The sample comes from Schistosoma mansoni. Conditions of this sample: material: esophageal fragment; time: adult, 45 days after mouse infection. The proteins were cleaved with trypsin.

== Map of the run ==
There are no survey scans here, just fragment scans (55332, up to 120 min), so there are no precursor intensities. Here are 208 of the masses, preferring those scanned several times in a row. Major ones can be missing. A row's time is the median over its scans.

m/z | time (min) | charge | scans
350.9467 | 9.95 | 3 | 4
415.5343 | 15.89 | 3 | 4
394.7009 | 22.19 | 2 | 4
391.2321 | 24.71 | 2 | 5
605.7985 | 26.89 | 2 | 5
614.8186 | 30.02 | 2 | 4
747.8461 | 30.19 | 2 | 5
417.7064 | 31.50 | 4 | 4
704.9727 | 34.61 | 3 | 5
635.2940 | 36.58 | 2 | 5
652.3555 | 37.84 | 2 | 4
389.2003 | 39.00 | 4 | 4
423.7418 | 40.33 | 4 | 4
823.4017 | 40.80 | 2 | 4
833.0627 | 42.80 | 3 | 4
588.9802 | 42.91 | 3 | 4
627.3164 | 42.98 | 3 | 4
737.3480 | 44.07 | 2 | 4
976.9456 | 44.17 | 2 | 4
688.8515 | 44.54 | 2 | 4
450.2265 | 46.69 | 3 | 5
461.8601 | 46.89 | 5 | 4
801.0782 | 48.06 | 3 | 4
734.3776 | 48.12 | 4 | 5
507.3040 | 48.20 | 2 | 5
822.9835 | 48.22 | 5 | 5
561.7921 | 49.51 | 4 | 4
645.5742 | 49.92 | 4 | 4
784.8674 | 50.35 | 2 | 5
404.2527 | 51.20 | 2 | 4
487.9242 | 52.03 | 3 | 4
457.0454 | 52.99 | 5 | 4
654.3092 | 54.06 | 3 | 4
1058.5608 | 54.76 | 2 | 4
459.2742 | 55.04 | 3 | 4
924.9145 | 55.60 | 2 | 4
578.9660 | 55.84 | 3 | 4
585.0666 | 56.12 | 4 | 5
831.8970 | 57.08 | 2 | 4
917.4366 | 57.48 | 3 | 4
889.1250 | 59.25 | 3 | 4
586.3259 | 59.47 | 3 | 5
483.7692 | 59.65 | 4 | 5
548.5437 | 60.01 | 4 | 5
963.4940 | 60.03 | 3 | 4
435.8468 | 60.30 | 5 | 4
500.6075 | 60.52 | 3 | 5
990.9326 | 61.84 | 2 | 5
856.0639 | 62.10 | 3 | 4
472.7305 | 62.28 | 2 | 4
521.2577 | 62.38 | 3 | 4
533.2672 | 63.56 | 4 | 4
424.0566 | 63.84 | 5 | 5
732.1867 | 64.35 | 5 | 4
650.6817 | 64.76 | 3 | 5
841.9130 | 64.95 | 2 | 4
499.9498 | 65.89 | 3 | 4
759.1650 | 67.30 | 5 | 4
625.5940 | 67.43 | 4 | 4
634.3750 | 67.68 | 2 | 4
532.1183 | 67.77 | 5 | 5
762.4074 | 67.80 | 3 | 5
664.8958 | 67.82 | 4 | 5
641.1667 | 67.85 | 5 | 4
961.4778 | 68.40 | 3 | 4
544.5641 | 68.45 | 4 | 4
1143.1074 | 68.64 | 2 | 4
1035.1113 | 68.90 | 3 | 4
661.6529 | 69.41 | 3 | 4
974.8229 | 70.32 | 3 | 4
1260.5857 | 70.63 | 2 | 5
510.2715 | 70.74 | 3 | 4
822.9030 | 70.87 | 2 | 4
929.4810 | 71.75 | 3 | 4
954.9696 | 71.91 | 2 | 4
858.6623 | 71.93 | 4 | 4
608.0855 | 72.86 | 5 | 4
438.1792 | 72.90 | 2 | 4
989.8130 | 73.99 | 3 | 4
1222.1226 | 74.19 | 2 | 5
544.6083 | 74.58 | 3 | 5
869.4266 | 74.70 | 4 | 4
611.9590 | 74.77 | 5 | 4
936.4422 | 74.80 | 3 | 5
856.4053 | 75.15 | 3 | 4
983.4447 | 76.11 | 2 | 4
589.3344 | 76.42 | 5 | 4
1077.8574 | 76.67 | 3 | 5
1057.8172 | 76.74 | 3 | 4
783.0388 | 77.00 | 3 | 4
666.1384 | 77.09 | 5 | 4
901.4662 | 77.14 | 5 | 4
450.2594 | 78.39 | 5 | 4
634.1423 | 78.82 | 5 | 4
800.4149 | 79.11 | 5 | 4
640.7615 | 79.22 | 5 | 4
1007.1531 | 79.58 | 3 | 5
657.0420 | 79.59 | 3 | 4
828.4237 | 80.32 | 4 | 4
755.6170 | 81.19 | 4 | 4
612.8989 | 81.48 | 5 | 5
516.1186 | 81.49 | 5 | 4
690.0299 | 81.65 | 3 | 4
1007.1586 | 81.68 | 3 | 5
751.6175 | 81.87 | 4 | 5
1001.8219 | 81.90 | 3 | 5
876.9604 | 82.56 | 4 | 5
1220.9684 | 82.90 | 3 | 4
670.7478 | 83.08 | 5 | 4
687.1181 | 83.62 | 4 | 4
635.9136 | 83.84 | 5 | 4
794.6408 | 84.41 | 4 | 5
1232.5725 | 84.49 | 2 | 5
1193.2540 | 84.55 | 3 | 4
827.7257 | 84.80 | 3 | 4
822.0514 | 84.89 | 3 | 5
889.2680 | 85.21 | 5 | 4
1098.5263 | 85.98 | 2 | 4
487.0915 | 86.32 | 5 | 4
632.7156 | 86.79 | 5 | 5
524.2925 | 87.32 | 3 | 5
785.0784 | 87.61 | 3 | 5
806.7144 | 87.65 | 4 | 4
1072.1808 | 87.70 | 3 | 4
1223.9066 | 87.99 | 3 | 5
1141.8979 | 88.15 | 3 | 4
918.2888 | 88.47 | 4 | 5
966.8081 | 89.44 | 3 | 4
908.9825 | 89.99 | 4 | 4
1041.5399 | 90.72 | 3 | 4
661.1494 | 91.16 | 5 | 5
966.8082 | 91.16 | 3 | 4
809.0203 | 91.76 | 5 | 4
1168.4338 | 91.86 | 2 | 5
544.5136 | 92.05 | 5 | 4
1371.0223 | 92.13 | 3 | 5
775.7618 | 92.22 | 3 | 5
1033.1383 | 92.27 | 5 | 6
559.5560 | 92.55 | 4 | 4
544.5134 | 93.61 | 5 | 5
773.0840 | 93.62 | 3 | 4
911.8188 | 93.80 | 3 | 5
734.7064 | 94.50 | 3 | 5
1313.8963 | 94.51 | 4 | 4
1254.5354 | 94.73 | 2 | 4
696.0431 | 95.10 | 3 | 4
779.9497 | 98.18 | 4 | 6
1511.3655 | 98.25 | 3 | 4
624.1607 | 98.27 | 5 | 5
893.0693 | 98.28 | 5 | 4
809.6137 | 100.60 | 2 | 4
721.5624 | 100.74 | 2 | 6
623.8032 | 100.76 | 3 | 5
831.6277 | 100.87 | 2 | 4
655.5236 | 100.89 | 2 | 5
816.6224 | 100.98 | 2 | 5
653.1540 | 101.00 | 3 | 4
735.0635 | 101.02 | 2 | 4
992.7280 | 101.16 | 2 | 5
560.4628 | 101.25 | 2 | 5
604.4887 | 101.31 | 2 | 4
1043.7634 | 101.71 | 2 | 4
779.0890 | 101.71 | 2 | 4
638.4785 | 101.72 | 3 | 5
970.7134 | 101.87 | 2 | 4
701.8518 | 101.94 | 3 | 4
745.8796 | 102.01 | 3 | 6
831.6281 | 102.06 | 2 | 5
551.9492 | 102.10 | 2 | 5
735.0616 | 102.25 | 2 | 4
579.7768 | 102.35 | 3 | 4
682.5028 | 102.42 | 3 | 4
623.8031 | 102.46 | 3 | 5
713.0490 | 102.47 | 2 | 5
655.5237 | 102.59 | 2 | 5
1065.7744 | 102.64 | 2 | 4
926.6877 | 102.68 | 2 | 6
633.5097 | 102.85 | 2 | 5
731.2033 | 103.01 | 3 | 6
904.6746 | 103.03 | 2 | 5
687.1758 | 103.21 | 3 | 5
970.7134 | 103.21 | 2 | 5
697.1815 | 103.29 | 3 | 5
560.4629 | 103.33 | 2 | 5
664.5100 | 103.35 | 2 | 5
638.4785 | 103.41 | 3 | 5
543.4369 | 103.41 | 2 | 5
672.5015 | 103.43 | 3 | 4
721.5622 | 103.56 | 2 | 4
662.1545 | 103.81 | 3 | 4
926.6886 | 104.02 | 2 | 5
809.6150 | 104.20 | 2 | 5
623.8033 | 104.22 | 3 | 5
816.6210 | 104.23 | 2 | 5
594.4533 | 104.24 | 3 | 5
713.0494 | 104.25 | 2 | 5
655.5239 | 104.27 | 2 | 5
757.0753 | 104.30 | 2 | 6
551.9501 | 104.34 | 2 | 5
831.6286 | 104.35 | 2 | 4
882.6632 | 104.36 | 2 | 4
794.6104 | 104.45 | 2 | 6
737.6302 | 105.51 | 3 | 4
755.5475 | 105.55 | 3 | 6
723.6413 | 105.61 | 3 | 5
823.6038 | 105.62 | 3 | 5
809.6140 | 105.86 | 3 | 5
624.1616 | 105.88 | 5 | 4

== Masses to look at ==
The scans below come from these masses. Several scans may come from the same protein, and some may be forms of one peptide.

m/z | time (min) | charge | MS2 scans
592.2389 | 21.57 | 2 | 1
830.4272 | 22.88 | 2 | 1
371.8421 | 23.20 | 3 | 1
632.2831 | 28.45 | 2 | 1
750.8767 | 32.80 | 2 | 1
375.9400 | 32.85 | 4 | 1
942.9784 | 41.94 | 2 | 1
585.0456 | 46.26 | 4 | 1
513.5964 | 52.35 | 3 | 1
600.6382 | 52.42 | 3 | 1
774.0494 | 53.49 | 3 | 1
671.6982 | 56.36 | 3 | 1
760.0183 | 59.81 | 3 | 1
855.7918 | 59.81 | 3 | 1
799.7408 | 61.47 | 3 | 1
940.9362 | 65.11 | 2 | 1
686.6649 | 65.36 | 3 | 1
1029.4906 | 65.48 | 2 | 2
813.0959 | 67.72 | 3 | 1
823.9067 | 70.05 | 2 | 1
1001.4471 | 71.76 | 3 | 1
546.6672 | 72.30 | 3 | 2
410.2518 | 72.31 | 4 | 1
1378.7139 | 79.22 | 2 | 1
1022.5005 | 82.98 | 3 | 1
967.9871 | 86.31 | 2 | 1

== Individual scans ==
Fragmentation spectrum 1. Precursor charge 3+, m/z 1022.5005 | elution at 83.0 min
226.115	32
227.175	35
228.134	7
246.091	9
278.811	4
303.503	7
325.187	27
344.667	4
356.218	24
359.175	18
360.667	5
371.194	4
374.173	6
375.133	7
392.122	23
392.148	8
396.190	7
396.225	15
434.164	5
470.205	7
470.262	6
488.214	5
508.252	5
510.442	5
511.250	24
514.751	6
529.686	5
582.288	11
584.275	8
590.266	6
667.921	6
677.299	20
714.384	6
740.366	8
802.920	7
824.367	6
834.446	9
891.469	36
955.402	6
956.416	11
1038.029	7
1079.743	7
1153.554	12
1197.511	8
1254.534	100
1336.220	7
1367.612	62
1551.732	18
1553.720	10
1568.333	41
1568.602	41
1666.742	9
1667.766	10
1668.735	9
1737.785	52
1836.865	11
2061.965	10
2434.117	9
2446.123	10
Peak identities: y4 at 590.266; y5 at 677.299; y6 at 824.367; y7 at 955.402; y9 at 1197.511; y10 at 1254.534; y11 at 1367.612; y13 at 1551.732; y15 at 1737.785; y16 at 1836.865; y18 at 2061.965; b2 at 227.175; b3 at 356.218; b6 at 714.384; b5-NH3 at 584.275; int(NL) at 228.134; int(MN) at 246.091; int(PQV) at 325.187; int(MNL) at 359.175; int(ADAI) at 371.194; int(LEM) at 374.173; int(EMN) at 375.133; int(APQV) at 396.225; int(LEMN) at 488.214; int(PQVAD) at 511.250; int(PQVADA) at 582.288
Proposed sequence: LLEMNLMSAPQVADAILGNQMFSHYDR via the M+1 peak
Assignment confidence: 99%
Protein: Clathrin heavy chain (A0A3Q0KQD5)

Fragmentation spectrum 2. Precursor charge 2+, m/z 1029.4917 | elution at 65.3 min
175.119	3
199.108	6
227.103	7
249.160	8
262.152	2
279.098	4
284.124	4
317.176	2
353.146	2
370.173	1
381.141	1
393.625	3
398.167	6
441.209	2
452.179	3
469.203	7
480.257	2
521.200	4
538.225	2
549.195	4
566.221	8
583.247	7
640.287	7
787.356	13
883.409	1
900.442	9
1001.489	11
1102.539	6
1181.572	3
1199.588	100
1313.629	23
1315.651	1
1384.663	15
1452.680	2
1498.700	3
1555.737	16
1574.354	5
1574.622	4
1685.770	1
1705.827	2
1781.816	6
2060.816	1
Peak identities: y1 at 175.119; y2 at 262.152; y4 at 480.257; y5 at 640.287; y6 at 787.356; y7 at 900.442; y8 at 1001.489; y9 at 1102.539; y10 at 1199.588; y11 at 1313.629; y12 at 1384.663; y13 at 1498.700; y14 at 1555.737; y16 at 1781.816; y7-NH3 at 883.409; y10-H2O at 1181.572; a2 at 249.160; int(PT) at 199.108; int(PE) at 227.103; int(PEG) at 284.124; int(PEGN) at 398.167; int(PEGNA) at 469.203; int(PEGNAN) at 583.247
Proposed sequence: YIPEGNANPTTLFC[+57.0215]FASR
Assignment confidence: 99%
Protein: Clathrin heavy chain (A0A3Q0KQD5)

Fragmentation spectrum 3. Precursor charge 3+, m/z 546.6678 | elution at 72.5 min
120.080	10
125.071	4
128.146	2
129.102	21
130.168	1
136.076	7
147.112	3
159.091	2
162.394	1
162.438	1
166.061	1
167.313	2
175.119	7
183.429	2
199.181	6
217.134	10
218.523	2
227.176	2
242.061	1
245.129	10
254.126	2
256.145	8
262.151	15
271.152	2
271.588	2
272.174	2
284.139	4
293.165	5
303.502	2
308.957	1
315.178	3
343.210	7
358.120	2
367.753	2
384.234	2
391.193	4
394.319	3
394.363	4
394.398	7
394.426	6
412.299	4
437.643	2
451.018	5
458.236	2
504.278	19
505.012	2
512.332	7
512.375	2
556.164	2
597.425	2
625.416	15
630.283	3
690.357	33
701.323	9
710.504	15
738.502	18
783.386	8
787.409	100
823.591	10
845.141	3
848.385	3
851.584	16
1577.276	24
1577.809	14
Peak identities: y1 at 175.119; y2 at 262.151; y3 at 391.193; y4 at 504.278; y5 at 690.357; y6 at 787.409; b2 at 271.152; b3 at 384.234; b4 at 512.332; b5 at 625.416; b6 at 738.502; b7 at 851.584; b2-NH3 at 254.126; a6 at 710.504; a7 at 823.591; int(LL-CO) at 199.181; int(LL) at 227.176; int(PW-CO) at 256.145; int(PW) at 284.139; immonium W at 159.091
Proposed sequence: NRLKLLLPWLESR
Assignment confidence: 99%
Protein: Clathrin heavy chain (A0A3Q0KQD5)

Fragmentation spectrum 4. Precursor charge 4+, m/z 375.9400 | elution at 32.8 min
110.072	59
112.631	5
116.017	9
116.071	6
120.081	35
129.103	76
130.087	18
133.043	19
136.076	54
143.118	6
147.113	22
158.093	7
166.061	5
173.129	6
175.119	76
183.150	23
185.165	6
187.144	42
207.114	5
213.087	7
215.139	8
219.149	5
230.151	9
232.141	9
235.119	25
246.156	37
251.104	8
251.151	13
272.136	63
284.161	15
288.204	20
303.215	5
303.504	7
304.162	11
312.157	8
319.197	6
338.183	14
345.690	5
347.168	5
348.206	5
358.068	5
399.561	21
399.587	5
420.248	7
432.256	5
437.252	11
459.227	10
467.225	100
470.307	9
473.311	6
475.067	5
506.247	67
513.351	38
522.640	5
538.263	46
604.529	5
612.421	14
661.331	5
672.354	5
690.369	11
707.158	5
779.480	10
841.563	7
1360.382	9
Peak identities: y1 at 175.119; y2 at 304.162; y3 at 467.225; y4 at 538.263; b2 at 272.136; b4 at 506.247; b5^3+ at 207.114; b6 at 690.369; b6^2+ at 345.690; y1-NH3 at 158.093; b6-H2O at 672.354; int(DP) at 213.087; int(PH) at 235.119; int(HL) at 251.151; int(PHL) at 348.206; immonium H at 110.072; immonium C(cam) at 133.043; immonium Y at 136.076
Proposed sequence: RDPHLAC[+57.0215]IAYER
Assignment confidence: 99%
Protein: Clathrin heavy chain (A0A3Q0KQD5)

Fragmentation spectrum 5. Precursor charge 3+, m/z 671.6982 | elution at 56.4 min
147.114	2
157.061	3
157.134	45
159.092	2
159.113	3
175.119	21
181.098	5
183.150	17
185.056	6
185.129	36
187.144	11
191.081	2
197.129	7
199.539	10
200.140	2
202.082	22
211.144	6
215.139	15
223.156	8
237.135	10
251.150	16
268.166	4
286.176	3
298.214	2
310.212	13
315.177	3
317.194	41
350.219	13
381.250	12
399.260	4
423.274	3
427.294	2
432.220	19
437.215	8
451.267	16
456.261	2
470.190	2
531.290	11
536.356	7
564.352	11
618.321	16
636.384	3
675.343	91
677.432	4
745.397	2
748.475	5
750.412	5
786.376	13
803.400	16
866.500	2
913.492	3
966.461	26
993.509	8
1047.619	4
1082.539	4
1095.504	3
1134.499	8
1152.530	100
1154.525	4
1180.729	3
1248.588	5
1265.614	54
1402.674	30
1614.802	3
Peak identities: y1 at 175.119; y3 at 317.194; y4 at 432.220; y5 at 531.290; y6 at 618.321; y7 at 675.343; y8 at 803.400; y9 at 966.461; y10 at 1095.504; y11 at 1152.530; y12 at 1265.614; y13 at 1402.674; b2 at 185.129; b3 at 298.214; b4 at 399.260; b7 at 748.475; b10 at 1047.619; y8-NH3 at 786.376; y12-NH3 at 1248.588; b4-H2O at 381.250; a2 at 157.134; int(IT-CO) at 187.144; int(IT-H2O) at 197.129; int(IT) at 215.139; int(HL-CO) at 223.156; int(VH) at 237.135; int(HL) at 251.150; int(AIT-H2O) at 268.166; int(AIT) at 286.176; int(LVH) at 350.219; int(ITLV) at 427.294; int(HLGE) at 437.215; int(TLVH) at 451.267
Proposed sequence: LAITLVHLGEYQGSVDAAR
Assignment confidence: 99%
Protein: Clathrin heavy chain (A0A3Q0KQD5)

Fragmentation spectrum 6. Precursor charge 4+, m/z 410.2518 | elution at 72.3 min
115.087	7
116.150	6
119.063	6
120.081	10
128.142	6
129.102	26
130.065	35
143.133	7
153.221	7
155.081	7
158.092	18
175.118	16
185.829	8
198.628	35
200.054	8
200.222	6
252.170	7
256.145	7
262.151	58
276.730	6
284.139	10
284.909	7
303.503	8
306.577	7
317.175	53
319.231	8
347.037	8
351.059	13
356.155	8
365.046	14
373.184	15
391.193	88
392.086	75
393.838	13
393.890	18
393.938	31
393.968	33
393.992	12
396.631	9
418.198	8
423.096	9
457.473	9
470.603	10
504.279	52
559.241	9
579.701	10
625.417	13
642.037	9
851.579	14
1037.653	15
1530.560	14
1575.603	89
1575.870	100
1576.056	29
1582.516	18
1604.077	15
The same neutral mass as scan 3, in a different charge state and at about the same time. Recurring here: that scan's b5, b7, y1, y2, y3 and y4.
Peak identities: y1 at 175.118; y2 at 262.151; y3 at 391.193; y4 at 504.279; b5 at 625.417; b7 at 851.579; y1-NH3 at 158.092; y3-H2O at 373.184
Proposed sequence: NRLKLLLPWLESR
Assignment confidence: 99%
Protein: Clathrin heavy chain (A0A3Q0KQD5)

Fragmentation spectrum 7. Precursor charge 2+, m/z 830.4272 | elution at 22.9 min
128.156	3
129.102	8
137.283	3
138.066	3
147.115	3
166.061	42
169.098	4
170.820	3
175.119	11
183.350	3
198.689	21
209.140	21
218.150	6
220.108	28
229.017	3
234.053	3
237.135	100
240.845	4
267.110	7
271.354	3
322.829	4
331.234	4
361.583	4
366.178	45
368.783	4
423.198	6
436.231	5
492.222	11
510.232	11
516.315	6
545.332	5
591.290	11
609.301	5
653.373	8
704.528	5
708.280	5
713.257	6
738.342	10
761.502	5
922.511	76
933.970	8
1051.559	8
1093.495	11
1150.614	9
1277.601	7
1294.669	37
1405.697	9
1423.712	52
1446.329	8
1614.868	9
Peak identities: y1 at 147.115; y2 at 218.150; y3 at 331.234; y5 at 516.315; y6 at 653.373; y9 at 922.511; y10 at 1051.559; y11 at 1150.614; y13 at 1294.669; y14 at 1423.712; b2 at 237.135; b3 at 366.178; b4 at 423.198; b5 at 510.232; b6 at 609.301; b7 at 738.342; y1-H2O at 129.102; y14-H2O at 1405.697; b5-H2O at 492.222; b6-H2O at 591.290; a2 at 209.140; int(PA) at 169.098; int(HE) at 267.110; int(HNAL) at 436.231
Proposed sequence: VHEGSVEPATHNALAK
Assignment confidence: 99%
Protein: Clathrin heavy chain (A0A3Q0KQD5)

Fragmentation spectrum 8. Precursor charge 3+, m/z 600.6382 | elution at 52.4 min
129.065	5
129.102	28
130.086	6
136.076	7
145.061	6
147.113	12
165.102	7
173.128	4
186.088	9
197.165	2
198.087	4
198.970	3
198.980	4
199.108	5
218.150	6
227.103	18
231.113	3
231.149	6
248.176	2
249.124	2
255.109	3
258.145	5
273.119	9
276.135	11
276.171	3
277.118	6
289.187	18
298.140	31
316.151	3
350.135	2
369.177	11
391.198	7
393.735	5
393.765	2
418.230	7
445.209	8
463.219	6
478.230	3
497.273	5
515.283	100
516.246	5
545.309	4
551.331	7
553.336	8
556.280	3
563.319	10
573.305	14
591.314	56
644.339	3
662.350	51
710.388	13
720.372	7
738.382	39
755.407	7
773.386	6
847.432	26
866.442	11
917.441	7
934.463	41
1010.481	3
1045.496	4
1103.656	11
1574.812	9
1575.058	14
Peak identities: y1 at 147.113; y2 at 218.150; y3 at 289.187; y4 at 418.230; y5 at 515.283; y5^2+ at 258.145; y6 at 662.350; y8 at 847.432; y9 at 934.463; b2 at 276.171; b3 at 391.198; b4 at 478.230; b5 at 591.314; b6 at 738.382; b7 at 866.442; y1-H2O at 129.102; y1-NH3 at 130.086; y5-H2O at 497.273; y6-H2O at 644.339; y7-NH3 at 773.386; y9-NH3 at 917.441; y10-NH3 at 1045.496; b5-H2O at 573.305; b6-H2O at 720.372; a2 at 248.176; a5 at 563.319; a6 at 710.388; int(SG) at 145.061; int(GQ) at 186.088; int(PE-CO) at 199.108; int(PE) at 227.103; int(QSG-H2O) at 255.109; int(QSG) at 273.119; int(FQ) at 276.135; int(PEA) at 298.140; int(DSL) at 316.151; int(FDS) at 350.135; int(PEAA) at 369.177; int(FPEA) at 445.209; int(FDSL) at 463.219
Proposed sequence: KFDSLFQSGQFPEAAK
Assignment confidence: 99%
Protein: Clathrin heavy chain (A0A3Q0KQD5)

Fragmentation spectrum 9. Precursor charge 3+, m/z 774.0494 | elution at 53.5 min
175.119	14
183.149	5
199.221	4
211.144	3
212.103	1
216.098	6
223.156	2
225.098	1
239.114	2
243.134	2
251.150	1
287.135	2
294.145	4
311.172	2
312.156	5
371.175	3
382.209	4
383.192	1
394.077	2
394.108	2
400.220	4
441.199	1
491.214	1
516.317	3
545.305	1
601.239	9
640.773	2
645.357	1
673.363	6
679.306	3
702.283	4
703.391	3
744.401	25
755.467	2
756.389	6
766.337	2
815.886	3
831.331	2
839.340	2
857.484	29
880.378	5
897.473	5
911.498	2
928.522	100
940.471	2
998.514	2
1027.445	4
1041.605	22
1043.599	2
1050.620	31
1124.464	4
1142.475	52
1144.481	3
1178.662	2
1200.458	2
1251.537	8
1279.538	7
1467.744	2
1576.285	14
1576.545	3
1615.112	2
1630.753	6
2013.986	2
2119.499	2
Peak identities: y1 at 175.119; y4 at 545.305; y5 at 673.363; y6 at 744.401; y7 at 857.484; y8 at 928.522; y9 at 1041.605; y10 at 1178.662; y16^2+ at 940.471; b3 at 312.156; b4 at 441.199; b6 at 679.306; b7 at 766.337; b8 at 880.378; b9 at 1027.445; b10 at 1142.475; b11 at 1279.538; y2-NH3 at 287.135; y3-NH3 at 400.220; y8-NH3 at 911.498; b3-H2O at 294.145; b10-H2O at 1124.464; b15-NH3 at 1630.753; b15-NH3^2+ at 815.886; a11 at 1251.537; int(HI-CO) at 223.156; int(HS) at 225.098; int(TH) at 239.114; int(IE) at 243.134; int(HI) at 251.150
Proposed sequence: [-17.0265]-QSIETHSNFDHIALAQQLER
Assignment confidence: 99%
Protein: Clathrin heavy chain (A0A3Q0KQD5)

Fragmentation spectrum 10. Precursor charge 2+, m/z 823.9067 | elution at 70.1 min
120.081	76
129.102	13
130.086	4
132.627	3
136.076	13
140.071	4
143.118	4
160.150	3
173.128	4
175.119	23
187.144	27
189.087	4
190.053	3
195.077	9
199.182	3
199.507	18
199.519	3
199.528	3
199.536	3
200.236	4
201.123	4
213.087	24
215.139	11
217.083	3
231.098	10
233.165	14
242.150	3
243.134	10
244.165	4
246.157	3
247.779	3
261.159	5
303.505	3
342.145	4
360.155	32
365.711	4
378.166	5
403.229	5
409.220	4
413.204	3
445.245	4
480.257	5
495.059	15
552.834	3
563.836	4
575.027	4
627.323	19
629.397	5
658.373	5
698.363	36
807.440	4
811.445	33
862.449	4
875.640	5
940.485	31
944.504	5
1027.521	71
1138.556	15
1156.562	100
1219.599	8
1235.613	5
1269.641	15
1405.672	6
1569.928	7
Peak identities: y1 at 175.119; y2 at 246.157; y3 at 409.220; y4 at 480.257; y5 at 627.323; y6 at 698.363; y7 at 811.445; y8 at 940.485; y9 at 1027.521; y10 at 1156.562; y11 at 1269.641; b2 at 231.098; b3 at 378.166; y10-H2O at 1138.556; b2-H2O at 213.087; b3-H2O at 360.155; int(ES-CO) at 189.087; int(IE-CO) at 215.139; int(ES) at 217.083; int(FI-CO) at 233.165; int(IE) at 243.134; int(FI) at 261.159; immonium F at 120.081; immonium Y at 136.076
Proposed sequence: ETFIESELAFAYAR
Assignment confidence: 99%
Protein: Clathrin heavy chain (A0A3Q0KQD5)

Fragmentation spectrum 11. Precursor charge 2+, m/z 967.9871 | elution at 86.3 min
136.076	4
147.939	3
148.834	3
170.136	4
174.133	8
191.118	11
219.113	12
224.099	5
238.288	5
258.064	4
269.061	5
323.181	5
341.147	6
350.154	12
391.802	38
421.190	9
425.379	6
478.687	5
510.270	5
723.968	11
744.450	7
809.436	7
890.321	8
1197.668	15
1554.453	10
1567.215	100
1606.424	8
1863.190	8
Peak identities: y6 at 744.450; y10 at 1197.668; b2 at 219.113; b3 at 350.154; b4 at 421.190; a2 at 191.118; int(PNE) at 341.147
Proposed sequence: AFMAADMPNELIELLEK
Assignment confidence: 90%
Protein: Clathrin heavy chain (A0A3Q0KQD5)

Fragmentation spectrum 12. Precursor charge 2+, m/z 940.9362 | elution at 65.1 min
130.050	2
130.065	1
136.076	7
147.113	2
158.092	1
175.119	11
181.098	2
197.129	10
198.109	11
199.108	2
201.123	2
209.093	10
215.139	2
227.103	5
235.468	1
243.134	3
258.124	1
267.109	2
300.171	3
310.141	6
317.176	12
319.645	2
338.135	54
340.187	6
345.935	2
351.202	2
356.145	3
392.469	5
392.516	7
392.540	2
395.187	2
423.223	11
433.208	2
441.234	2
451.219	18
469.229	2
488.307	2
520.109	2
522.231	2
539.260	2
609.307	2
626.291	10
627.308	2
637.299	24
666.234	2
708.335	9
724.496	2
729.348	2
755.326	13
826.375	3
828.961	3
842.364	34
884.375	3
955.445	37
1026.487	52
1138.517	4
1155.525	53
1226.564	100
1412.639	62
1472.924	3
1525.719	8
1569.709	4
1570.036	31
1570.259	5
Peak identities: y1 at 175.119; y4 at 539.260; y5 at 626.291; y6 at 755.326; y7 at 842.364; y8 at 955.445; y9 at 1026.487; y10 at 1155.525; y11 at 1226.564; y12 at 1412.639; y13 at 1525.719; b2 at 227.103; b3 at 356.145; b4 at 469.229; y1-NH3 at 158.092; y4-NH3 at 522.231; b2-H2O at 209.093; b3-H2O at 338.135; b4-H2O at 451.219; b5-H2O at 637.299; b6-H2O at 708.335; a2 at 199.108; a4 at 441.234; int(LS) at 201.123; int(EL-CO) at 215.139; int(EL) at 243.134; int(WA) at 258.124; int(LW) at 300.171; int(PEL) at 340.187; immonium Y at 136.076
Proposed sequence: EPELWAEALSESNSYR
Assignment confidence: 99%
Protein: Clathrin heavy chain (A0A3Q0KQD5)

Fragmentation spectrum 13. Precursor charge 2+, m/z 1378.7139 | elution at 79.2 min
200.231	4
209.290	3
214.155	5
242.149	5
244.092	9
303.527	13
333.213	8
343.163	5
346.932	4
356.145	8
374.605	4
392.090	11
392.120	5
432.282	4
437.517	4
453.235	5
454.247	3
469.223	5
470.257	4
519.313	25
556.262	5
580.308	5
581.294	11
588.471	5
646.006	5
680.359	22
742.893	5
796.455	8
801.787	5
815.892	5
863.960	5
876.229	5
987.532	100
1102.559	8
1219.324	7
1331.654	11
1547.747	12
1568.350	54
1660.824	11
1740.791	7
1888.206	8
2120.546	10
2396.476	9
Peak identities: y3 at 333.213; y4 at 432.282; y5 at 519.313; y9 at 987.532; y10 at 1102.559; y12 at 1331.654; y14 at 1547.747; y15 at 1660.824; b2 at 242.149; b4 at 470.257; b7 at 796.455; b4-NH3 at 453.235; b5-H2O at 580.308; b5-NH3 at 581.294; b6-NH3 at 680.359; a2 at 214.155; int(DQ) at 244.092; int(DQV) at 343.163; int(PEE) at 356.145; int(PEEIS) at 556.262
Proposed sequence: QLIDQVVQTALSETQDPEEISVSVK
Assignment confidence: 90%
Protein: Clathrin heavy chain (A0A3Q0KQD5)

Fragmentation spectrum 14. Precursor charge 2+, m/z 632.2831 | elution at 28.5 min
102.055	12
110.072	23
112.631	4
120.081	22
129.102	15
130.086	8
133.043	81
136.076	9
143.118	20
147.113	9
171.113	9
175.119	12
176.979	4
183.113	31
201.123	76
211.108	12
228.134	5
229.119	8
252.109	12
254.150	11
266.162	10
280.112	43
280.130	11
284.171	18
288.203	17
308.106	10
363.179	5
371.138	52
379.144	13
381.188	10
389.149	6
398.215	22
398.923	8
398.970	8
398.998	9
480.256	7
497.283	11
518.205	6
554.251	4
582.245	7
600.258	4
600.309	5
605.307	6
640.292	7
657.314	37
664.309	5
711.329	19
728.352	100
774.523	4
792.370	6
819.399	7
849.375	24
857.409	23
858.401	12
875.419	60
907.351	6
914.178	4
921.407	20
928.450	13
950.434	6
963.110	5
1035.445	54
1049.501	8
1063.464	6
Peak identities: y1 at 147.113; y2 at 284.171; y3 at 398.215; y4 at 497.283; y5 at 657.314; y6 at 728.352; y7 at 875.419; y8 at 1035.445; b2 at 229.119; b3 at 389.149; y1-H2O at 129.102; y1-NH3 at 130.086; y2-H2O at 266.162; y3-NH3 at 381.188; y4-NH3 at 480.256; y5-NH3 at 640.292; y6-NH3 at 711.329; y7-NH3 at 858.401; b2-H2O at 211.108; b3-H2O at 371.138; b4-H2O at 518.205; a1 at 102.055; a2 at 201.123; int(NH) at 252.109; int(C[+57.0215]F-CO) at 280.112; int(C[+57.0215]F) at 308.106; int(C[+57.0215]FA) at 379.144; immonium H at 110.072; immonium F at 120.081; immonium C(cam) at 133.043
Proposed sequence: EVC[+57.0215]FAC[+57.0215]VNHK
Assignment confidence: 99%
Protein: Clathrin heavy chain (A0A3Q0KQD5)

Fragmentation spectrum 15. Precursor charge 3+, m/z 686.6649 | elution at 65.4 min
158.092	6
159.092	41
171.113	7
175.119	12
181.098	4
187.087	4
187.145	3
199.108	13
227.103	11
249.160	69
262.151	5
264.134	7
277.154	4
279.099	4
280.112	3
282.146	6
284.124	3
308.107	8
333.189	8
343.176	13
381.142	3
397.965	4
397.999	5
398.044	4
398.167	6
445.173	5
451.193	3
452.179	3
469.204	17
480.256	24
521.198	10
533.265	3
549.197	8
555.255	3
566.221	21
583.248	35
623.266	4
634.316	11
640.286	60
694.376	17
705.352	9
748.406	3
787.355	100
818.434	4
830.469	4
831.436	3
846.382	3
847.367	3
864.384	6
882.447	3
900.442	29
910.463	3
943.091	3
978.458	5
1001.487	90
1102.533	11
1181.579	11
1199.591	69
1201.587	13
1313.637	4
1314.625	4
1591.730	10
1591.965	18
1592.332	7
Same neutral mass as scan 2, at another charge and at about the same time. Recurring here: scan 2's y4, y5, y6, y7, y8, y9, y10 and y11.
Peak identities: y1 at 175.119; y2 at 262.151; y3 at 333.189; y4 at 480.256; y5 at 640.286; y6 at 787.355; y7 at 900.442; y8 at 1001.487; y9 at 1102.533; y10 at 1199.591; y11 at 1313.637; b2 at 277.154; y1-NH3 at 158.092; y5-NH3 at 623.266; y10-H2O at 1181.579; a2 at 249.160; int(PT-CO) at 171.113; int(PT-H2O) at 181.098; int(PT) at 199.108; int(PE) at 227.103; int(FC[+57.0215]-CO) at 280.112; int(PEG) at 284.124; int(FC[+57.0215]) at 308.107; int(PEGN) at 398.167; int(PEGNA) at 469.204; int(PEGNAN) at 583.248
Proposed sequence: YIPEGNANPTTLFC[+57.0215]FASR
Assignment confidence: 99%
Protein: Clathrin heavy chain (A0A3Q0KQD5)

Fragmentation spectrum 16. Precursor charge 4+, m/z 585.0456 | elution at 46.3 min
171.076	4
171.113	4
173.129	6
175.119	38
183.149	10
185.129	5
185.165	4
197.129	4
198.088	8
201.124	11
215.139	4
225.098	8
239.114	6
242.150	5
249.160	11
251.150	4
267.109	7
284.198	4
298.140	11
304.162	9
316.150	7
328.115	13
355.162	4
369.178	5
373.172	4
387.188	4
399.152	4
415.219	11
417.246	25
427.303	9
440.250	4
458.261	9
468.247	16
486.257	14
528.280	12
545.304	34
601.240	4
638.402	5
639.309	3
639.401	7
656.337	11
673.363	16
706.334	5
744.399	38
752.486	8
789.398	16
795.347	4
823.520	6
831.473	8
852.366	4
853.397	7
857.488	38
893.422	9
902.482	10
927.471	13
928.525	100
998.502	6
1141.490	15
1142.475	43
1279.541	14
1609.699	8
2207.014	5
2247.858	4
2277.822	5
Relative to scan 9, the neutral mass is about 17.03 Da heavier. Recurring here: scan 9's y1, y4, y5, y6, y7 and y8.
Peak identities: y1 at 175.119; y2 at 304.162; y3 at 417.246; y4 at 545.304; y5 at 673.363; y6 at 744.399; y7 at 857.488; y8 at 928.525; y4-NH3 at 528.280; y5-NH3 at 656.337; b2-H2O at 198.088; b10-H2O at 1141.490; b10-NH3 at 1142.475; b11-NH3 at 1279.541; int(SI-CO) at 173.129; int(IA) at 185.129; int(SI) at 201.124; int(HS) at 225.098; int(TH) at 239.114; int(QL) at 242.150; int(HI) at 251.150
Proposed sequence: QSIETHSNFDHIALAQQLER
Assignment confidence: 90%
Protein: Clathrin heavy chain (A0A3Q0KQD5)

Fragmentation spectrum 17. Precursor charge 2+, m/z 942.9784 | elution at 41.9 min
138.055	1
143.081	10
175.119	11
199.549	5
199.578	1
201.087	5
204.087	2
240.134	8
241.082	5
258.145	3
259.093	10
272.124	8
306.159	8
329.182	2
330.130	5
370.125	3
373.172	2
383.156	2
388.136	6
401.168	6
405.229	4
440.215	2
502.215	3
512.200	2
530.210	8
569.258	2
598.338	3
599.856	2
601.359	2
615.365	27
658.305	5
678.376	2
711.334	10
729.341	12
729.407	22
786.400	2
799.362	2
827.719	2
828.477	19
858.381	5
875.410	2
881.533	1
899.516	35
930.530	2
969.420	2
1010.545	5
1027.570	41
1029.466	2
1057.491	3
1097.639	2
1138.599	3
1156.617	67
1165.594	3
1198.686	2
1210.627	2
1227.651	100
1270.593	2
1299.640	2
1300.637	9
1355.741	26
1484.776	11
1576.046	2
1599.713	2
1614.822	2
Peak identities: y1 at 175.119; y2 at 306.159; y3 at 405.229; y5 at 615.365; y6 at 729.407; y7 at 828.477; y8 at 899.516; y9 at 1027.570; y10 at 1156.617; y11 at 1227.651; y12 at 1355.741; y12^2+ at 678.376; b2 at 143.081; b3 at 272.124; b4 at 401.168; b5 at 530.210; b6 at 658.305; b7 at 729.341; b8 at 858.381; b12 at 1270.593; y5-NH3 at 598.338; y9-NH3 at 1010.545; y10-H2O at 1138.599; y11-NH3 at 1210.627; b4-H2O at 383.156; b5-H2O at 512.200; b7-H2O at 711.334; b9-NH3 at 969.420; a4 at 373.172; a5 at 502.215; int(AE) at 201.087; int(EK-H2O) at 240.134; int(EE-H2O) at 241.082; int(EK) at 258.145; int(EE) at 259.093; int(EKA) at 329.182; int(AEE) at 330.130; int(EEE-H2O) at 370.125; int(EEE) at 388.136
Proposed sequence: AAEEEKAEQAVNPLVMR
Assignment confidence: 99%
Protein: Clathrin heavy chain (A0A3Q0KQD5)

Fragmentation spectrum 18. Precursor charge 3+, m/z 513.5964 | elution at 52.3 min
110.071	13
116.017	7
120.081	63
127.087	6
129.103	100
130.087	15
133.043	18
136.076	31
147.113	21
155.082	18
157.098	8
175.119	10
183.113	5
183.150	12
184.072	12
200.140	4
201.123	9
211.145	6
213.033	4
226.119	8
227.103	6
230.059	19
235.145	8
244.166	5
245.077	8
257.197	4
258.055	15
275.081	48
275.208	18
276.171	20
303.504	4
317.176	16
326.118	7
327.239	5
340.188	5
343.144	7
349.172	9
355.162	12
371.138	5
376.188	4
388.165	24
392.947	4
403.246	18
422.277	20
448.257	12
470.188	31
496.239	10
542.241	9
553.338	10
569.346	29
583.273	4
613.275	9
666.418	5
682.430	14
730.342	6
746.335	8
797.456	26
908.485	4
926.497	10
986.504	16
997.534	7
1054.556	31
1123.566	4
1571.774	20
Peak identities: y1 at 147.113; y2 at 275.208; y3 at 422.277; y4 at 569.346; y5 at 682.430; y6 at 797.456; y7 at 926.497; y8 at 997.534; y9 at 1054.556; b2 at 275.081; b3 at 388.165; b5 at 542.241; b6 at 613.275; y1-H2O at 129.103; y1-NH3 at 130.087; y2-H2O at 257.197; y7-H2O at 908.485; b2-NH3 at 258.055; b3-NH3 at 371.138; a1 at 133.043; int(PG-CO) at 127.087; int(PG) at 155.082; int(LP-CO) at 183.150; int(LP) at 211.145; int(PGA) at 226.119; int(ED) at 245.077; int(FK) at 276.171; int(PGAE) at 355.162; int(DLF) at 376.188; int(PGAED) at 470.188; int(PGAEDL) at 583.273; immonium F at 120.081
Proposed sequence: C[+57.0215]NLPGAEDLFFKK
Assignment confidence: 99%
Protein: Clathrin heavy chain (A0A3Q0KQD5)

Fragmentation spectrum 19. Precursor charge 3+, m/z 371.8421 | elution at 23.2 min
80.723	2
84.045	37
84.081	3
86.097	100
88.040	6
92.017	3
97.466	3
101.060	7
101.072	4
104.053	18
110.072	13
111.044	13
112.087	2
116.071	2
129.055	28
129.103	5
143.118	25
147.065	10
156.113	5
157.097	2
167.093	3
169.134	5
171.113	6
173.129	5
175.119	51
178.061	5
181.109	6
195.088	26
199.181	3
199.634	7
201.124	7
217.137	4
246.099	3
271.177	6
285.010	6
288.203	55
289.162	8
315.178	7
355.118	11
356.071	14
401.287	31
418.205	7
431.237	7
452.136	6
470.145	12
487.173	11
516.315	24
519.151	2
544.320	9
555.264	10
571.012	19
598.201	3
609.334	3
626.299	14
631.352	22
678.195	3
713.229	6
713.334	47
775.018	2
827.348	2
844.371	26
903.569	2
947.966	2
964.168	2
Peak identities: y1 at 175.119; y2 at 288.203; y3 at 401.287; y4 at 516.315; b2 at 195.088; b3 at 355.118; b3^2+ at 178.061; b4 at 470.145; b5 at 598.201; b6 at 713.229; y2-NH3 at 271.177; b4-H2O at 452.136; a2 at 167.093; int(C[+57.0215]DQD) at 519.151; immonium Q-NH3 at 84.045; immonium L/I at 86.097; immonium D at 88.040; immonium Q at 101.072; immonium H at 110.072; immonium R-NH3 at 112.087
Proposed sequence: GHC[+57.0215]DQDLIR
Assignment confidence: 99%
Protein: Clathrin heavy chain (A0A3Q0KQD5)

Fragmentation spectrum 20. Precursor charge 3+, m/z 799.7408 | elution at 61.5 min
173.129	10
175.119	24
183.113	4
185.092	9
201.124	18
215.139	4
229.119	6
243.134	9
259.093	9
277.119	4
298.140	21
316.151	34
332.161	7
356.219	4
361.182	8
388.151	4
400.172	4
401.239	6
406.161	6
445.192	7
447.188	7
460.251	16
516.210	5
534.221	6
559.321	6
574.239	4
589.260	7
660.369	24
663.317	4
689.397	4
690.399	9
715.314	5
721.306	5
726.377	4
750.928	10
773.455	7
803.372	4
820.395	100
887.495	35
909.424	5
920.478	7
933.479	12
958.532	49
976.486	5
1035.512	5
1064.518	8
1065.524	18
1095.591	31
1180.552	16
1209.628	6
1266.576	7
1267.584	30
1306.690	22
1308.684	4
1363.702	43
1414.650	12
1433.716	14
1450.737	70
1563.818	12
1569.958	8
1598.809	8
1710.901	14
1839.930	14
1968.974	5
Peak identities: y1 at 175.119; y3 at 361.182; y4 at 460.251; y5 at 559.321; y6 at 660.369; y7 at 773.455; y8 at 887.495; y9 at 958.532; y10 at 1095.591; y11 at 1209.628; y12 at 1306.690; y13 at 1363.702; y14 at 1450.737; y15 at 1563.818; y16 at 1710.901; y17 at 1839.930; y17^2+ at 920.478; y18 at 1968.974; b2 at 201.124; b3 at 316.151; y14-NH3 at 1433.716; y18-NH3^2+ at 976.486; b2-H2O at 183.113; b3-H2O at 298.140; a2 at 173.129; int(IT) at 215.139; int(DL) at 229.119; int(LE) at 243.134; int(EE) at 259.093; int(EF) at 277.119; int(EEF-H2O) at 388.151; int(EEF) at 406.161; int(SDLE) at 445.192
Proposed sequence: LSDLEEFISGPNHANITVVADR
Assignment confidence: 99%
Protein: Clathrin heavy chain (A0A3Q0KQD5)

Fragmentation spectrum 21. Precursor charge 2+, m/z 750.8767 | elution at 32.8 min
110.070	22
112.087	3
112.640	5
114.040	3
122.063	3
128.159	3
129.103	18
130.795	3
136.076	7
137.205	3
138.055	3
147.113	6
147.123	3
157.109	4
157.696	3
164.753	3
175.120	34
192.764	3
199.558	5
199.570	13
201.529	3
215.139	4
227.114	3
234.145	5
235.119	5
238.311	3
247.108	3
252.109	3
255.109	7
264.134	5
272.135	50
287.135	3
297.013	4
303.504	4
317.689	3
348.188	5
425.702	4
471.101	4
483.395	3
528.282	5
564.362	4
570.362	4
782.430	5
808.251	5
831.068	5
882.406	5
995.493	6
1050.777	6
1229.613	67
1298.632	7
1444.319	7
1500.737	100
Peak identities: y1 at 175.120; y7 at 882.406; y8 at 995.493; y10 at 1229.613; b2 at 272.135; b7^2+ at 425.702; y1-H2O at 157.109; y2-NH3 at 287.135; b2-NH3 at 255.109; p at 1500.737; int(PH) at 235.119; immonium H at 110.070; immonium R-NH3 at 112.087; immonium Y at 136.076
Proposed sequence: RDPHLAC[+57.0215]IAYER
Assignment confidence: 90%
Protein: Clathrin heavy chain (A0A3Q0KQD5)

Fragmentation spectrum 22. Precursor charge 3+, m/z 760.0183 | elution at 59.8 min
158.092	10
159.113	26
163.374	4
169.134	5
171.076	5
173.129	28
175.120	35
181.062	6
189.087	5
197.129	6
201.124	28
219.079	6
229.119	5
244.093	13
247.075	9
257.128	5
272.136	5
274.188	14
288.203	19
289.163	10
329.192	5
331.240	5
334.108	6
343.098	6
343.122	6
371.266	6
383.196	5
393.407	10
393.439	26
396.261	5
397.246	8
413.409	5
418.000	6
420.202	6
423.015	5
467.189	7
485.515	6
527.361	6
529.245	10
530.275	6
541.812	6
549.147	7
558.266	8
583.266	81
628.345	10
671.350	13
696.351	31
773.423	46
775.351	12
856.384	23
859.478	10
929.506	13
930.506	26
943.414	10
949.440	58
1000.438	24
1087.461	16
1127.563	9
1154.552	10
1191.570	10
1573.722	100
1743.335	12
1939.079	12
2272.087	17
Peak identities: y1 at 175.120; y2 at 289.163; y3 at 420.202; y4 at 583.266; y5 at 696.351; y6 at 856.384; y7 at 943.414; y8 at 1000.438; y9 at 1087.461; b5 at 558.266; b6 at 671.350; b8 at 949.440; b10 at 1191.570; y1-NH3 at 158.092; y2-NH3 at 272.136; a5 at 530.275
Proposed sequence: SGYLHLYDIESGSC[+57.0215]IYMNR
Assignment confidence: 99%
Protein: Clathrin heavy chain (A0A3Q0KQD5)

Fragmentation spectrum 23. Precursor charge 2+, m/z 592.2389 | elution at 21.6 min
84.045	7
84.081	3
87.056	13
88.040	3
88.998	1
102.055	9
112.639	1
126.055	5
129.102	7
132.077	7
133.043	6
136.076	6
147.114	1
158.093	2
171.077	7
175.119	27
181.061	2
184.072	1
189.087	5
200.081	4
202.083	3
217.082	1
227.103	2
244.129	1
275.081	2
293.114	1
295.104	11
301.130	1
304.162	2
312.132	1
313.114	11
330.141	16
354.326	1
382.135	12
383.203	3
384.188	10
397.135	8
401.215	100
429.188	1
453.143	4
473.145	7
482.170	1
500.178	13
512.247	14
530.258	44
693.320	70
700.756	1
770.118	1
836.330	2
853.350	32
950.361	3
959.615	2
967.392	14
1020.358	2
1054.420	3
Peak identities: y1 at 175.119; y2 at 304.162; y3 at 401.215; y4 at 530.258; y5 at 693.320; y6 at 853.350; y7 at 967.392; y8 at 1054.420; b2 at 217.082; y1-NH3 at 158.093; y3-H2O at 383.203; y3-NH3 at 384.188; y4-H2O at 512.247; y6-NH3 at 836.330; y7-NH3 at 950.361; b3-H2O at 313.114; b4-H2O at 473.145; a1 at 102.055; a2 at 189.087; int(SN-H2O) at 184.072; int(SN) at 202.083; int(EP) at 227.103; int(NC[+57.0215]) at 275.081; int(YE) at 293.114; int(C[+57.0215]YE) at 453.143; immonium E-H2O at 84.045; immonium N at 87.056; immonium C(cam) at 133.043; immonium Y at 136.076
Proposed sequence: ESNC[+57.0215]YEPER
Assignment confidence: 99%
Protein: Clathrin heavy chain (A0A3Q0KQD5)

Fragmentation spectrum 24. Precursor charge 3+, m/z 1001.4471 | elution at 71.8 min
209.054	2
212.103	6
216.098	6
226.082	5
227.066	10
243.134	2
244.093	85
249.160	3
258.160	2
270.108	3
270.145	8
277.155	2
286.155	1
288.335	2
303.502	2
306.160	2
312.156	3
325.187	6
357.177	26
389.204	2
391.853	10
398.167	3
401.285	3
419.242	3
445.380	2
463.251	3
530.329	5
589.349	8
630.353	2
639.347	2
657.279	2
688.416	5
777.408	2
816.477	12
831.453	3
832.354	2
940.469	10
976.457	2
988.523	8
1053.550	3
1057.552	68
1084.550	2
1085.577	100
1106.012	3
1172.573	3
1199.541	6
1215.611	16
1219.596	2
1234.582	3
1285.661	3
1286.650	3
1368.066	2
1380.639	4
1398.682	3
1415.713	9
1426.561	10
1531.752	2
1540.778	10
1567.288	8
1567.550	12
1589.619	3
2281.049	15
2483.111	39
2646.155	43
Peak identities: y3 at 401.285; y4 at 530.329; y7 at 831.453; y9 at 1057.552; y10 at 1172.573; y12 at 1415.713; y19 at 2281.049; y21 at 2483.111; y22 at 2646.155; b2 at 244.093; b3 at 357.177; y12-NH3 at 1398.682; b2-H2O at 226.082; b2-NH3 at 227.066; a2 at 216.098; int(EL) at 243.134; int(LY-CO) at 249.160; int(LY) at 277.155
Proposed sequence: DQLYSDAMQYAWDSRDPETAEELLR
Assignment confidence: 90%
Protein: Clathrin heavy chain (A0A3Q0KQD5)
Likely co-fragmented peptide: STVTGIEM[+15.9949]FHQLLDQAEPGDQVGILMR (3+, m/z 1001.16): y2 at 306.160; b4 at 389.204; y3 at 419.242; y5 at 589.349; y6 at 688.416; y7 at 816.477; y9 at 988.523; y10 at 1085.577; y12 at 1285.661

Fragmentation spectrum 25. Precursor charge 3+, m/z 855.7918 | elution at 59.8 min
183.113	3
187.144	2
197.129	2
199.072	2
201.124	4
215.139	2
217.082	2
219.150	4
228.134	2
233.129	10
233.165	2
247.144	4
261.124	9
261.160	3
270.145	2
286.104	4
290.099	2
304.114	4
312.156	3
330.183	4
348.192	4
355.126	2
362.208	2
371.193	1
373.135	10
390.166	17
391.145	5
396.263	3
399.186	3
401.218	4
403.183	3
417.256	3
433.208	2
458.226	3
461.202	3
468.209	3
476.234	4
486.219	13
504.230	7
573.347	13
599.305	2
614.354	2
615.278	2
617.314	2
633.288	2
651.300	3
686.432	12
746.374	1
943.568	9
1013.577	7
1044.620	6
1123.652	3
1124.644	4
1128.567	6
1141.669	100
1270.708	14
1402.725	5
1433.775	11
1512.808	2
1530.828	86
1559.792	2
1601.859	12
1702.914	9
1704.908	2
Peak identities: y3 at 417.256; y5 at 573.347; y6 at 686.432; y9 at 943.568; y10 at 1044.620; y11 at 1141.669; y12 at 1270.708; y13 at 1433.775; y14 at 1530.828; y15 at 1601.859; y16 at 1702.914; b2 at 201.124; b4 at 403.183; b5 at 504.230; b6 at 617.314; y11-H2O at 1123.652; y11-NH3 at 1124.644; y14-H2O at 1512.808; b2-H2O at 183.113; b3-H2O at 270.145; b5-H2O at 486.219; b6-H2O at 599.305; b7-H2O at 746.374; a5 at 476.234; int(TI-CO) at 187.144; int(TI-H2O) at 197.129; int(DT-H2O) at 199.072; int(TI) at 215.139; int(DT) at 217.082; int(FV-CO) at 219.150; int(PY-CO) at 233.129; int(IF-CO) at 233.165; int(FV) at 247.144; int(PY) at 261.124; int(IF) at 261.160; int(SDT-H2O) at 286.104; int(SSD) at 290.099; int(SDT) at 304.114; int(FVT-H2O) at 330.183; int(FVT) at 348.192; int(TIF) at 362.208; int(PYE) at 390.166; int(SSDT) at 391.145; int(TAPY) at 433.208; int(APYE) at 461.202
Proposed sequence: ISSDTIFVTAPYEPTSGIIGVNRK
Assignment confidence: 99%
Protein: Clathrin heavy chain (A0A3Q0KQD5)

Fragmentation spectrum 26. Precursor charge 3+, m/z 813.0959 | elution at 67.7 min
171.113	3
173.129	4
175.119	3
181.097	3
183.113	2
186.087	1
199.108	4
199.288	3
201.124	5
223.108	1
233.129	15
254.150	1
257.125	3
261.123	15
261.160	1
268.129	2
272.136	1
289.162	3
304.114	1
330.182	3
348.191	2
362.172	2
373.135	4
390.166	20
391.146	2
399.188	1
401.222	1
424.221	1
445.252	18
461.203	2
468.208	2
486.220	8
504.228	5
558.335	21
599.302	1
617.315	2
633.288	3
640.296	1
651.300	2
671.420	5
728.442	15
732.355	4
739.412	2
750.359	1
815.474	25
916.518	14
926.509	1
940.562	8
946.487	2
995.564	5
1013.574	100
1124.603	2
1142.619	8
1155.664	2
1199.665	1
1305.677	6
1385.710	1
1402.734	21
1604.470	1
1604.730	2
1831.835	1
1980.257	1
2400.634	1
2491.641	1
Relative to scan 25, the neutral mass is about 128.09 Da lighter. Shared peaks include scan 25's b2, b5 and b6. Shifted by that mass: that scan's y3 to 289.162 (y2 here), y5 to 445.252 (y4 here), y6 to 558.335 (y5 here), y9 to 815.474 (y8 here), y10 to 916.518 (y9 here).
Peak identities: y1 at 175.119; y2 at 289.162; y4 at 445.252; y5 at 558.335; y6 at 671.420; y7 at 728.442; y8 at 815.474; y9 at 916.518; y10 at 1013.574; y11 at 1142.619; y12 at 1305.677; y13 at 1402.734; b2 at 201.124; b5 at 504.228; b6 at 617.315; y2-NH3 at 272.136; y10-H2O at 995.564; y11-H2O at 1124.603; y13-NH3 at 1385.710; b2-H2O at 183.113; b5-H2O at 486.220; b6-H2O at 599.302; b9-H2O at 946.487; a2 at 173.129; int(GI) at 171.113; int(PT-H2O) at 181.097; int(PT) at 199.108; int(PY-CO) at 233.129; int(PY) at 261.123; int(IF) at 261.160; int(SDT) at 304.114; int(FVT-H2O) at 330.182; int(FVT) at 348.191; int(PYE) at 390.166; int(SSDT) at 391.146; int(APYE) at 461.203
Proposed sequence: ISSDTIFVTAPYEPTSGIIGVNR
Assignment confidence: 99%
Protein: Clathrin heavy chain (A0A3Q0KQD5)

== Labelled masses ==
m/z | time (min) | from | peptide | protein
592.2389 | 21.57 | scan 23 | ESNC[+57.0215]YEPER | Clathrin heavy chain (A0A3Q0KQD5)
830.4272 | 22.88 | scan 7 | VHEGSVEPATHNALAK | Clathrin heavy chain (A0A3Q0KQD5)
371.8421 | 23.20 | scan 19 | GHC[+57.0215]DQDLIR | Clathrin heavy chain (A0A3Q0KQD5)
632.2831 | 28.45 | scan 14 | EVC[+57.0215]FAC[+57.0215]VNHK | Clathrin heavy chain (A0A3Q0KQD5)
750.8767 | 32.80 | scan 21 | RDPHLAC[+57.0215]IAYER | Clathrin heavy chain (A0A3Q0KQD5)
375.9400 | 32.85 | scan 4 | RDPHLAC[+57.0215]IAYER | Clathrin heavy chain (A0A3Q0KQD5)
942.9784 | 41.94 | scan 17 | AAEEEKAEQAVNPLVMR | Clathrin heavy chain (A0A3Q0KQD5)
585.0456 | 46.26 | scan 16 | QSIETHSNFDHIALAQQLER | Clathrin heavy chain (A0A3Q0KQD5)
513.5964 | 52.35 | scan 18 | C[+57.0215]NLPGAEDLFFKK | Clathrin heavy chain (A0A3Q0KQD5)
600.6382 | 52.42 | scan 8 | KFDSLFQSGQFPEAAK | Clathrin heavy chain (A0A3Q0KQD5)
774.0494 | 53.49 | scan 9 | [-17.0265]-QSIETHSNFDHIALAQQLER | Clathrin heavy chain (A0A3Q0KQD5)
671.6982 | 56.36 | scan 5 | LAITLVHLGEYQGSVDAAR | Clathrin heavy chain (A0A3Q0KQD5)
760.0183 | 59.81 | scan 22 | SGYLHLYDIESGSC[+57.0215]IYMNR | Clathrin heavy chain (A0A3Q0KQD5)
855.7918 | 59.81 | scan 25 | ISSDTIFVTAPYEPTSGIIGVNRK | Clathrin heavy chain (A0A3Q0KQD5)
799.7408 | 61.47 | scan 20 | LSDLEEFISGPNHANITVVADR | Clathrin heavy chain (A0A3Q0KQD5)
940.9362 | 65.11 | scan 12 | EPELWAEALSESNSYR | Clathrin heavy chain (A0A3Q0KQD5)
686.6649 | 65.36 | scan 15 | YIPEGNANPTTLFC[+57.0215]FASR | Clathrin heavy chain (A0A3Q0KQD5)
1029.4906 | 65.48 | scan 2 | YIPEGNANPTTLFC[+57.0215]FASR | Clathrin heavy chain (A0A3Q0KQD5)
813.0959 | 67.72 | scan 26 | ISSDTIFVTAPYEPTSGIIGVNR | Clathrin heavy chain (A0A3Q0KQD5)
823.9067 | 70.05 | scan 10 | ETFIESELAFAYAR | Clathrin heavy chain (A0A3Q0KQD5)
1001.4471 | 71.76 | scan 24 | DQLYSDAMQYAWDSRDPETAEELLR | Clathrin heavy chain (A0A3Q0KQD5)
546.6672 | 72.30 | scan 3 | NRLKLLLPWLESR | Clathrin heavy chain (A0A3Q0KQD5)
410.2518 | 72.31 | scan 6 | NRLKLLLPWLESR | Clathrin heavy chain (A0A3Q0KQD5)
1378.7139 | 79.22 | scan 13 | QLIDQVVQTALSETQDPEEISVSVK | Clathrin heavy chain (A0A3Q0KQD5)
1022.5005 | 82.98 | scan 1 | LLEMNLMSAPQVADAILGNQMFSHYDR via the M+1 peak | Clathrin heavy chain (A0A3Q0KQD5)
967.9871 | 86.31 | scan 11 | AFMAADMPNELIELLEK | Clathrin heavy chain (A0A3Q0KQD5)

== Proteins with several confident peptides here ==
- Scans 1, 2, 3, 4, 5, 6, 7, 8, 9, 10, 11, 12, 13, 14, 15, 16, 17, 18, 19, 20, 21, 22, 23, 24, 25 and 26: 22 peptides of Clathrin heavy chain (A0A3Q0KQD5). These scans cover residues 205-222, 280-322, 356-383, 585-611, 751-759, 854-882, 913-933, 953-968, 970-1011, 1167-1180, 1184-1205, 1228-1246, 1256-1265, 1485-1504, 1534-1558 and 1624-1640 of its 1685 residues.